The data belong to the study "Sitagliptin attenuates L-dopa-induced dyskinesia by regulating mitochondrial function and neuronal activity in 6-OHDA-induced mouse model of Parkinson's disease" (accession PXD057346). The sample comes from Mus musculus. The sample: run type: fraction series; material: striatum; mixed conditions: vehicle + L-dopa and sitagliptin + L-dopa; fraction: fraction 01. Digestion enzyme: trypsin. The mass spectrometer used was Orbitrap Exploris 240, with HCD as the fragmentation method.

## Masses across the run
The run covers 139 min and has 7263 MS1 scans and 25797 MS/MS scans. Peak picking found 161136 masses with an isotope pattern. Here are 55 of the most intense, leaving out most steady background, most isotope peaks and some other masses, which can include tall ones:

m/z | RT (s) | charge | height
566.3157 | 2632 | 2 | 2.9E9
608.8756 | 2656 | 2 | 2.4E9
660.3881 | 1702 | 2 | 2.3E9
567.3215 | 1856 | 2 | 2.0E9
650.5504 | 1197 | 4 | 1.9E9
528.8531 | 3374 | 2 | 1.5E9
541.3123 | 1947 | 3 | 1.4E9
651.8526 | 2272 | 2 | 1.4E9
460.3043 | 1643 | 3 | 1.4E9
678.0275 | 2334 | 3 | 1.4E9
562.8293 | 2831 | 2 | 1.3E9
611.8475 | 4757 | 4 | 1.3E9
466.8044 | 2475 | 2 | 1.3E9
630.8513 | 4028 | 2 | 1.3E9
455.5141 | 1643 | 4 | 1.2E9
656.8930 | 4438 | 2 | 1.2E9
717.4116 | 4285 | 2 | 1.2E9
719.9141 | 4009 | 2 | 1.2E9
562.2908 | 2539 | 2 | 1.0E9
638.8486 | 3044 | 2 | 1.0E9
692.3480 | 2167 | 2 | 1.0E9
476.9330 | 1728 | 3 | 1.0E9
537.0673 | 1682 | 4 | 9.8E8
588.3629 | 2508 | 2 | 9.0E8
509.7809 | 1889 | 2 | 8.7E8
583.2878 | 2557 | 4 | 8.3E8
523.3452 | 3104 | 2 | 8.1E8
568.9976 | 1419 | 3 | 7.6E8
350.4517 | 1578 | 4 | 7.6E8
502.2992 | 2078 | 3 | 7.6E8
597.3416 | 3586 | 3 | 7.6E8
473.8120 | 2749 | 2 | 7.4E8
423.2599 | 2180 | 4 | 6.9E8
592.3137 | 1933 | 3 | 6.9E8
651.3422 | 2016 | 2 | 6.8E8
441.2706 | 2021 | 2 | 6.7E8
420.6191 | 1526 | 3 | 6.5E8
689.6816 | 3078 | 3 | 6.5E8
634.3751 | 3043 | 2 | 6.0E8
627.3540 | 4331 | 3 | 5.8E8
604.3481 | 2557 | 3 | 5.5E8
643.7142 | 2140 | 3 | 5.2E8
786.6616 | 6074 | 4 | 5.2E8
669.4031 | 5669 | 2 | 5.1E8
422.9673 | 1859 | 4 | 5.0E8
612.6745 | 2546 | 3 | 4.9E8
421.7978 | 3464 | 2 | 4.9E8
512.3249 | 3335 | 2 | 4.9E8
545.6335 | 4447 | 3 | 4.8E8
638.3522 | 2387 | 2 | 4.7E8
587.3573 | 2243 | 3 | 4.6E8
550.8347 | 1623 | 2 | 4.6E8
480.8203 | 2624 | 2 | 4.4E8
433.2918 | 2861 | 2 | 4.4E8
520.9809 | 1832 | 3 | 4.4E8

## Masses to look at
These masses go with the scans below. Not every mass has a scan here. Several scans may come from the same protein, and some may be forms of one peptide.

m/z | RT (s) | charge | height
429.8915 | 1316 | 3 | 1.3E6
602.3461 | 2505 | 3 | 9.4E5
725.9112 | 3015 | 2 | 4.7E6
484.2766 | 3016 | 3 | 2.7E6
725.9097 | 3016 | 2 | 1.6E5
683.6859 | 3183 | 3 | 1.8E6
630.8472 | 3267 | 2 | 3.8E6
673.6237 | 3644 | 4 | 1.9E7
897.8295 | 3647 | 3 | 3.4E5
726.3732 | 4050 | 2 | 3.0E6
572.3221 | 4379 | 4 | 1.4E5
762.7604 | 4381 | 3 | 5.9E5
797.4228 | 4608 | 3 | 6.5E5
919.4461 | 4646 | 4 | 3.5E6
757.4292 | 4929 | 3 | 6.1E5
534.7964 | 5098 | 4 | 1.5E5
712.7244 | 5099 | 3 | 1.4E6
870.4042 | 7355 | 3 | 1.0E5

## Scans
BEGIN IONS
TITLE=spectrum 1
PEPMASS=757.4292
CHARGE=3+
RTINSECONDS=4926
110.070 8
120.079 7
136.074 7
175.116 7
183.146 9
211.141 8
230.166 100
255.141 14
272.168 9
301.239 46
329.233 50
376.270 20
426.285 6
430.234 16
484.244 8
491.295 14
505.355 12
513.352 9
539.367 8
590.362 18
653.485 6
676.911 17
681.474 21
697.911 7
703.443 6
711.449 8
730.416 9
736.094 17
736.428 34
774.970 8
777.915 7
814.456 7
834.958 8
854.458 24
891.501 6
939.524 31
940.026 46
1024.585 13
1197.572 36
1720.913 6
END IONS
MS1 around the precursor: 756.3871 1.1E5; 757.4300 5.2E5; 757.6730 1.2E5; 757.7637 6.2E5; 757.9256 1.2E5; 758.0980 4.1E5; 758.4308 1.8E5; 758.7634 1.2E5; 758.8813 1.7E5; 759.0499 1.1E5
Identified fragments:
175.116  y1
230.166  tag ion
255.141  y2-NH3
272.168  y2
301.239  a1
329.233  b1
426.285  b2
430.234  y4
505.355  b5++
539.367  b3
676.911  b8++
681.474  int. PILK[TMT6plex]
736.094  precursor-CH4SO+++
736.428  precursor-CH4SO+++ isotope
854.458  y8-CH4SO
1197.572  y11-CH4SO
Putative IDs:
* [TMT6plex]-VPILK[TMT6plex]PMDLM[Oxidation]VEASPR - 0.95
From: Serine/threonine-protein phosphatase 2A 55 kDa regulatory subunit B delta isoform (Ppp2r2d, Q925E7)

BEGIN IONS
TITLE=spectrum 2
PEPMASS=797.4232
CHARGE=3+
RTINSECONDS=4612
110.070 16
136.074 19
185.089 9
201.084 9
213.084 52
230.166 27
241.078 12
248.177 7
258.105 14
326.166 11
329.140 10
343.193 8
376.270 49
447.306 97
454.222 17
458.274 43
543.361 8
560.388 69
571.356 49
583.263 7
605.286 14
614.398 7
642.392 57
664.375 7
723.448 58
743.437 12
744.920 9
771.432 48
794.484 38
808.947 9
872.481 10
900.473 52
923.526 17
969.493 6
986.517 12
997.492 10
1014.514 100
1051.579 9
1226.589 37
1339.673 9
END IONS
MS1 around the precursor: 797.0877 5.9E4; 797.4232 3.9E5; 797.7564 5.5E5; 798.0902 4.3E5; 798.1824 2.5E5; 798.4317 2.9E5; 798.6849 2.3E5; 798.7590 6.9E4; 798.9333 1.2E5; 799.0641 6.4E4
Identified fragments:
136.074  Imm-Y
185.089  int. PD-CO
201.084  int. AE
213.084  int. PD
230.166  tag ion
258.105  int. QE
326.166  int. PDL
329.140  int. QEA
376.270  y1
447.306  y2
454.222  int. PDLQ
458.274  b1
543.361  a2
560.388  y3
571.356  b2
583.263  int. PDLQE
605.286  b8-NH3++
614.398  a3
642.392  b3
723.448  y4
743.437  a4
771.432  b4
794.484  y5
872.481  a5
900.473  b5
923.526  y6
986.517  a6
997.492  b6-NH3
1014.514  b6
1051.579  y7
1226.589  b8
1339.673  b9
Putative IDs:
* [TMT6plex]-K[Succinyl]LAEENPDLQEAYIAK[TMT6plex] - 0.90
From: Ganglioside-induced differentiation-associated protein 1 (Gdap1, O88741)

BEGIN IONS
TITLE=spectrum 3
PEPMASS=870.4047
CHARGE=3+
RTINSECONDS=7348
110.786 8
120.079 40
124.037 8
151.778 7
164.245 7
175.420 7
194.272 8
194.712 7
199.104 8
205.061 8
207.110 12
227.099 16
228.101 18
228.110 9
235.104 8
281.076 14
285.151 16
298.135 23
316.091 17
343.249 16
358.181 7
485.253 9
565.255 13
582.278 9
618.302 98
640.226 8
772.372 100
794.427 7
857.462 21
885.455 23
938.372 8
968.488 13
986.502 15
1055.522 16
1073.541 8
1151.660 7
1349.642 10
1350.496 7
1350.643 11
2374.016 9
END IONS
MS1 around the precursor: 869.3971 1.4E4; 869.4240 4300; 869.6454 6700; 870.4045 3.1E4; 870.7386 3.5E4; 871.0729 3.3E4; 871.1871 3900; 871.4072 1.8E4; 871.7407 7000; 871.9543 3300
Identified fragments:
120.079  Imm-F
199.104  int. EP-CO
205.061  int. GM[Oxidation]
207.110  int. SF-CO
227.099  int. EP
235.104  int. SF
281.076  y2
285.151  int. LGN
298.135  int. PEA
343.249  b1
582.278  int. PEALGN
618.302  b3
772.372  b5
857.462  a6
885.455  b6
968.488  b7-H2O
986.502  b7
1055.522  b8-H2O
1073.541  b8
1349.642  b10
1350.643  b10 isotope
Putative IDs:
* [TMT6plex]-IC[Carbamidomethyl]DPGLTSFEPEALGNLVEGM[Oxidation]D - 0.90
From: Calcium/calmodulin-dependent protein kinase type II subunit beta (Camk2b, P28652) (or a close relative)

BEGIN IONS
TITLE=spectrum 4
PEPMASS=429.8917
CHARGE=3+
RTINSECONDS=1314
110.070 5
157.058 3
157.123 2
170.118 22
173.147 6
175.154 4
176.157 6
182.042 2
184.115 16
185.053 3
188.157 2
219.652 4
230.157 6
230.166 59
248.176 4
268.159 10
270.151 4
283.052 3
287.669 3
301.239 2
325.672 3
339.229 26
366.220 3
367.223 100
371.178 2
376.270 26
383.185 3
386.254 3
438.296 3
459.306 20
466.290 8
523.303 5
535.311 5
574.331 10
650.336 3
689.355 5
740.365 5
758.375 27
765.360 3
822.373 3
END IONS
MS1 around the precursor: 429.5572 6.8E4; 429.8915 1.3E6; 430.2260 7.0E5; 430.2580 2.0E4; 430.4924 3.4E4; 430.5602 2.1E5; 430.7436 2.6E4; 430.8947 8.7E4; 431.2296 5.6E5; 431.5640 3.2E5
Identified fragments:
110.070  Imm-H
157.058  int. S[Dehydrated]D-CO
184.115  b1++
185.053  int. S[Dehydrated]D
230.166  tag ion
268.159  b3++
325.672  b4++
339.229  a1
367.223  b1
376.270  y1
383.185  b5++
438.296  a2
459.306  y2-CH4SO
466.290  b2
523.303  y2
535.311  b3
574.331  y3-CH4SO
650.336  b4
689.355  y4-CH4SO
758.375  y5-CH4SO
765.360  b5
822.373  y5
Putative IDs:
* [TMT6plex]-HVS[Dehydrated]DDM[Oxidation]K[TMT6plex] - 0.80
* [TMT6plex]-HVSD[Dehydrated]DM[Oxidation]K[TMT6plex] - 0.10
From: Adenylyl cyclase-associated protein 1 (Cap1, P40124)

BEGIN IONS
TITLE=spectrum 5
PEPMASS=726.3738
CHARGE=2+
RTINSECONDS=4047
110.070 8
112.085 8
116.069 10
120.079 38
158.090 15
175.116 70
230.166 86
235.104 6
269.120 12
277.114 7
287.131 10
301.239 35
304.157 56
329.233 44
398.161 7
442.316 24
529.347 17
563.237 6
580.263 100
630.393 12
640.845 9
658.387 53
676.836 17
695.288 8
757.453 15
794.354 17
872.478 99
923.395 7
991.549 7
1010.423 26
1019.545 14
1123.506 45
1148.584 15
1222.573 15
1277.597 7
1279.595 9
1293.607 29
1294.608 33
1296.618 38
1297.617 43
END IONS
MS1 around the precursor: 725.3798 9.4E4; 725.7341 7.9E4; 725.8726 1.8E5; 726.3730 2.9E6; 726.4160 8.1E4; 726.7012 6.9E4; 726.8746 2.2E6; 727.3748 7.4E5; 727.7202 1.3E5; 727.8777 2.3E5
Identified fragments:
112.085  Imm-R-NH3
120.079  Imm-F
158.090  y1-NH3
175.116  y1
230.166  tag ion
277.114  int. FE
287.131  y2-NH3
301.239  a1
304.157  y2
329.233  b1
442.316  b2
529.347  b3
563.237  y4-NH3
580.263  y4
630.393  a4
658.387  b4
695.288  y5
757.453  b5
794.354  y6
872.478  b6
923.395  y7
991.549  a7
1010.423  y8
1019.545  b7
1123.506  y9
1148.584  b8
Putative IDs:
* [TMT6plex]-VLSEVDFEER - 0.99
From: Protein capicua homolog (Cic, Q924A2)

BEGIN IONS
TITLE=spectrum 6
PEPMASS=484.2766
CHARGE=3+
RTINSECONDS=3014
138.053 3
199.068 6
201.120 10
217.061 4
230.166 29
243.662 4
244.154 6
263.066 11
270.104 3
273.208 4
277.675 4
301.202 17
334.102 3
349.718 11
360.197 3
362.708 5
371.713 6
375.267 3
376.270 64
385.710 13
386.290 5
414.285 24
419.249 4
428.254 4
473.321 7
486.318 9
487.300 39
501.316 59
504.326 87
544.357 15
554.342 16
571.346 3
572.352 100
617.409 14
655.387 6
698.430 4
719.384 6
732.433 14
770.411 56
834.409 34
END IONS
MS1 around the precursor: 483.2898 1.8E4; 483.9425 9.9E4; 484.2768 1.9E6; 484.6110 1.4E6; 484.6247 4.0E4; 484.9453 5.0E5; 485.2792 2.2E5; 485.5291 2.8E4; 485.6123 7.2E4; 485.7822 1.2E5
Identified fragments:
201.120  int. LS
230.166  tag ion
244.154  y2-NH3++
263.066  int. M[Oxidation]D
273.208  a1
301.202  b1
334.102  int. AM[Oxidation]D
376.270  y1
386.290  a2
414.285  b2
473.321  a3
486.318  y2-H2O
487.300  y2-NH3
501.316  b3
504.326  y2
544.357  a4
554.342  b4-H2O
572.352  b4
617.409  y3
655.387  b5-CH4SO
719.384  b5
732.433  y4
770.411  b6-CH4SO
834.409  b6
Putative IDs:
* [TMT6plex]-ALSAM[Oxidation]DLQK[TMT6plex] - 0.99
From: Charged multivesicular body protein 1a (Chmp1a, Q921W0)

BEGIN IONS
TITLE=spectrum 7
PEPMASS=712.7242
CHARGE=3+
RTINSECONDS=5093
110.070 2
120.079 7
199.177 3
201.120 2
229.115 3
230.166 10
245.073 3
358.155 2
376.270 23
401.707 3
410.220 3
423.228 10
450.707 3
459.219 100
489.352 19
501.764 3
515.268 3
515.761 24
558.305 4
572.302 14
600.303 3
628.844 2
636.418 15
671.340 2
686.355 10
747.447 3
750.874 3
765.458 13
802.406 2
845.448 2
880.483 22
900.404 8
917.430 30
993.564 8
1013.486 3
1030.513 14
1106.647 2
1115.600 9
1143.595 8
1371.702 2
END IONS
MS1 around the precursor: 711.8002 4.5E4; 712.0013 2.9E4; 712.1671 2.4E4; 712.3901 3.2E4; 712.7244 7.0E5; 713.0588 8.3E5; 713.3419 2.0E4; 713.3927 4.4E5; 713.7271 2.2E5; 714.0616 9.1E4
Identified fragments:
120.079  Imm-F
201.120  int. DL-CO
229.115  int. DL
230.166  tag ion
245.073  int. DE
358.155  int. IDE
376.270  y1
401.707  b5++
450.707  b6-NH3++
459.219  b6++
489.352  y2
515.761  b7++
572.302  b8++
600.303  b3-NH3
628.844  b9++
636.418  y3
671.340  b4-NH3
686.355  b10++
747.447  y4-H2O
750.874  b11++
765.458  y4
802.406  b5
880.483  y5
900.404  b6-NH3
917.430  b6
993.564  y6
1013.486  b7-NH3
1030.513  b7
1106.647  y7
1115.600  a8
1143.595  b8
1371.702  b10
Putative IDs:
* [TMT6plex]-RAC[Carbamidomethyl]ANDLLIDEFLK[TMT6plex] - 0.99
From: Mitogen-activated protein kinase kinase kinase 5 (Map3k5, O35099)

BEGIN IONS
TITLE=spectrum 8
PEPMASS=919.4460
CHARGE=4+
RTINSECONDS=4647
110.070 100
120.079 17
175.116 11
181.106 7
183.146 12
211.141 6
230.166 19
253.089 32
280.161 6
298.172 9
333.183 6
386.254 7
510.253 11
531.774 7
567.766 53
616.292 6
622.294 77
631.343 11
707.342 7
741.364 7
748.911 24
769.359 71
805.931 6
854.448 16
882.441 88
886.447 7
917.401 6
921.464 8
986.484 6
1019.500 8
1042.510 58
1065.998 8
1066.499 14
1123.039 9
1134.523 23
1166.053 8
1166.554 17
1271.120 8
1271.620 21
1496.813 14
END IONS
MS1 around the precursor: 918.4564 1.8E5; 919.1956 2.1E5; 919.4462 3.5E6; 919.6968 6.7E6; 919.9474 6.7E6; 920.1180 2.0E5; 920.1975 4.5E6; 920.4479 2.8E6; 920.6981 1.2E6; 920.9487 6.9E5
Identified fragments:
110.070  Imm-H
120.079  Imm-F
175.116  y1
183.146  int. PL-CO
211.141  int. PL
230.166  tag ion
253.089  int. HD
280.161  int. PLS-H2O
298.172  int. PLS
333.183  y3
510.253  b6++
567.766  b7++
616.292  b8++
622.294  b3
631.343  y6
707.342  b10-H2O++
741.364  a4
748.911  y12++
769.359  b4
805.931  y13++
854.448  a5
882.441  b5
921.464  y15++
1019.500  b6
1042.510  y10
1065.998  y17++
1066.499  y17++ isotope
1134.523  b7
1166.053  y19++
1166.554  y19++ isotope
1271.120  y21++
1271.620  y21++ isotope
1496.813  y12
Putative IDs:
* [TMT6plex]-YNDFLHDPLSLC[Carbamidomethyl]EAC[Carbamidomethyl]NPK[TMT6plex]PNAENAISAR - 0.99
From: Putative phospholipase B-like 2 (Plbd2, Q3TCN2)

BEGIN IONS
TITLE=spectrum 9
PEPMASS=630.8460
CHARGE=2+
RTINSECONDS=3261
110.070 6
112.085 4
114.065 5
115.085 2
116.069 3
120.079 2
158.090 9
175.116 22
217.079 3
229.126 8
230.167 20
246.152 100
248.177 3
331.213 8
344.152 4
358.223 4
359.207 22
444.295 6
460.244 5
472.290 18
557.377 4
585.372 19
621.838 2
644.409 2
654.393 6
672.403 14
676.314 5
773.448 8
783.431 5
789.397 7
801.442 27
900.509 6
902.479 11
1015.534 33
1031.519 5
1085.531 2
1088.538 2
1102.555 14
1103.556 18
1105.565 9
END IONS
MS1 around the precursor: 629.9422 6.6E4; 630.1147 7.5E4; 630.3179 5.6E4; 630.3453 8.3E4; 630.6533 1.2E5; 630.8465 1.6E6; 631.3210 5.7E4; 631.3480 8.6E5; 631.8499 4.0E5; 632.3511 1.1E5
Identified fragments:
112.085  Imm-R-NH3
158.090  y1-NH3
175.116  y1
217.079  int. SE
229.126  y2-NH3
230.167  tag ion
246.152  y2
331.213  a1
344.152  y3-NH3
359.207  b1
444.295  a2
460.244  y4
472.290  b2
557.377  a3
585.372  b3
621.838  precursor-H2O++
644.409  a4
654.393  b4-H2O
672.403  b4
676.314  y6
773.448  a5
783.431  b5-H2O
789.397  y7
801.442  b5
900.509  b6
902.479  y8
1015.534  b7
Putative IDs:
* [TMT6plex]-ELLSEVDAR - 0.99
From: SH2 domain-containing protein 3C (Sh2d3c, Q9QZS8)

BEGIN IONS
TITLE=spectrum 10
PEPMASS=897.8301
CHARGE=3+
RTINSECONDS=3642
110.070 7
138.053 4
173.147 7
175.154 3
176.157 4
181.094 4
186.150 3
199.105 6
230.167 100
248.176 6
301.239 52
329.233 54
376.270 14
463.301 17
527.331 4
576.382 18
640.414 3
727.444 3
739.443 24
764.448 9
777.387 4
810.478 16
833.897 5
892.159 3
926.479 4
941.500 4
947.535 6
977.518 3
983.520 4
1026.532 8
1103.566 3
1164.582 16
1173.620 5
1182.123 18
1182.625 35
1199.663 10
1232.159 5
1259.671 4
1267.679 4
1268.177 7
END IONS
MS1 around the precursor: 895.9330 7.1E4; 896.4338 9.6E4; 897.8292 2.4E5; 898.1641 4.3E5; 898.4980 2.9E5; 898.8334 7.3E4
Identified fragments:
110.070  Imm-H
181.094  int. PT-H2O
199.105  int. PT
230.167  tag ion
301.239  a1
329.233  b1
376.270  y1
463.301  y2
527.331  b3
576.382  y3
640.414  b4
727.444  b5
739.443  y4
764.448  b10++
810.478  y5
892.159  precursor-NH3+++
926.479  y12++
941.500  b13++
947.535  y6
1026.532  y14++
1164.582  y8
1173.620  y17-NH3++
1182.123  y17++
1182.625  y17++ isotope
Putative IDs:
* [TMT6plex]-VPTISINK[TMT6plex]TDGC[Carbamidomethyl]HAYLSK[TMT6plex] - 0.99
From: Adenylyl cyclase-associated protein 1 (Cap1, P40124)

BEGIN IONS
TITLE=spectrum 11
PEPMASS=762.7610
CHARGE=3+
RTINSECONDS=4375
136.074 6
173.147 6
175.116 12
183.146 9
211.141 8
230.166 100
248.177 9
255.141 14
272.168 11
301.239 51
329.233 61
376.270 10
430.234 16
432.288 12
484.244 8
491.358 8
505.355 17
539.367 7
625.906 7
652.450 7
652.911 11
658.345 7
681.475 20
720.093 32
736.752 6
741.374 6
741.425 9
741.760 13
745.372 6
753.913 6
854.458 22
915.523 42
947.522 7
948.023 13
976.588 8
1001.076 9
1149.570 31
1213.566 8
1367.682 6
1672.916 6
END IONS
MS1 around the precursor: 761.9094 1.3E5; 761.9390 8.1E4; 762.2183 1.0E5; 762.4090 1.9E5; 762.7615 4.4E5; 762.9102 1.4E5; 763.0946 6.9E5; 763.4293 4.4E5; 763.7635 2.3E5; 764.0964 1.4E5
Compared with scan 1, the neutral mass is about 16.00 Da heavier. Shared peaks include scan 1's b1, b3, b5++, y1, y2 and y4.
Identified fragments:
175.116  y1
230.166  tag ion
255.141  y2-NH3
272.168  y2
301.239  a1
329.233  b1
430.234  y4
505.355  b5++
539.367  b3
652.450  b4
658.345  y6
681.475  int. PILK[TMT6plex]
741.374  y7-CH4SO
741.425  precursor-CH4SO+++
741.760  precursor-CH4SO+++ isotope
854.458  y8-CH4SO
1213.566  y11-CH4SO
Putative IDs:
* [TMT6plex]-VPILK[TMT6plex]PM[Oxidation]DLM[Oxidation]VEASPR - 0.99
From: Serine/threonine-protein phosphatase 2A 55 kDa regulatory subunit B delta isoform (Ppp2r2d, Q925E7)

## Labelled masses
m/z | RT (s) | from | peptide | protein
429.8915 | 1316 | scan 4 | [TMT6plex]-HVS[Dehydrated]DDM[Oxidation]K[TMT6plex] (site uncertain) | Cap1
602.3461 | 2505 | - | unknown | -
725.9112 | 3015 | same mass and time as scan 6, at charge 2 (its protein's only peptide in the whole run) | [TMT6plex]-ALSAM[Oxidation]DLQK[TMT6plex] | Chmp1a (rests on one peptide)
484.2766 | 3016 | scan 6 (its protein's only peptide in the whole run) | [TMT6plex]-ALSAM[Oxidation]DLQK[TMT6plex] | Chmp1a (rests on one peptide)
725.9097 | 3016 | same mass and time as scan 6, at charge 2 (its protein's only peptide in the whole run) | [TMT6plex]-ALSAM[Oxidation]DLQK[TMT6plex] | Chmp1a (rests on one peptide)
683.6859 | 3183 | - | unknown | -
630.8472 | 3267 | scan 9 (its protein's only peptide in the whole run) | [TMT6plex]-ELLSEVDAR | Sh2d3c (rests on one peptide)
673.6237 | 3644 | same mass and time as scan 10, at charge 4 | [TMT6plex]-VPTISINK[TMT6plex]TDGC[Carbamidomethyl]HAYLSK[TMT6plex] | Cap1
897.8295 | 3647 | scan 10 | [TMT6plex]-VPTISINK[TMT6plex]TDGC[Carbamidomethyl]HAYLSK[TMT6plex] | Cap1
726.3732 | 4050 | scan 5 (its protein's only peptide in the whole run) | [TMT6plex]-VLSEVDFEER | Cic (rests on one peptide)
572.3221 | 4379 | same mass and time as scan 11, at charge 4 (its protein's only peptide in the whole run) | [TMT6plex]-VPILK[TMT6plex]PM[Oxidation]DLM[Oxidation]VEASPR | Ppp2r2d (rests on one peptide)
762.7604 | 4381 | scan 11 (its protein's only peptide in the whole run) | [TMT6plex]-VPILK[TMT6plex]PM[Oxidation]DLM[Oxidation]VEASPR | Ppp2r2d (rests on one peptide)
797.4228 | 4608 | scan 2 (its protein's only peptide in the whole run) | [TMT6plex]-K[Succinyl]LAEENPDLQEAYIAK[TMT6plex] | Gdap1 (rests on one peptide)
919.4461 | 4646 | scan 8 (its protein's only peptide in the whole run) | [TMT6plex]-YNDFLHDPLSLC[Carbamidomethyl]EAC[Carbamidomethyl]NPK[TMT6plex]PNAENAISAR | Plbd2 (rests on one peptide)
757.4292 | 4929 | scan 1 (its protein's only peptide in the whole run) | [TMT6plex]-VPILK[TMT6plex]PMDLM[Oxidation]VEASPR | Ppp2r2d (rests on one peptide)
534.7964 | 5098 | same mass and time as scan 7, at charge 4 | [TMT6plex]-RAC[Carbamidomethyl]ANDLLIDEFLK[TMT6plex] | Map3k5
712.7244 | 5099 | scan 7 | [TMT6plex]-RAC[Carbamidomethyl]ANDLLIDEFLK[TMT6plex] | Map3k5
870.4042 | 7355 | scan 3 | [TMT6plex]-IC[Carbamidomethyl]DPGLTSFEPEALGNLVEGM[Oxidation]D | Camk2b (or a close relative)

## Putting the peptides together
- Scans 4 and 10: 2 peptides of Adenylyl cyclase-associated protein 1 (Cap1, P40124). These scans cover residues 272-278 and 404-421 of its 474 residues.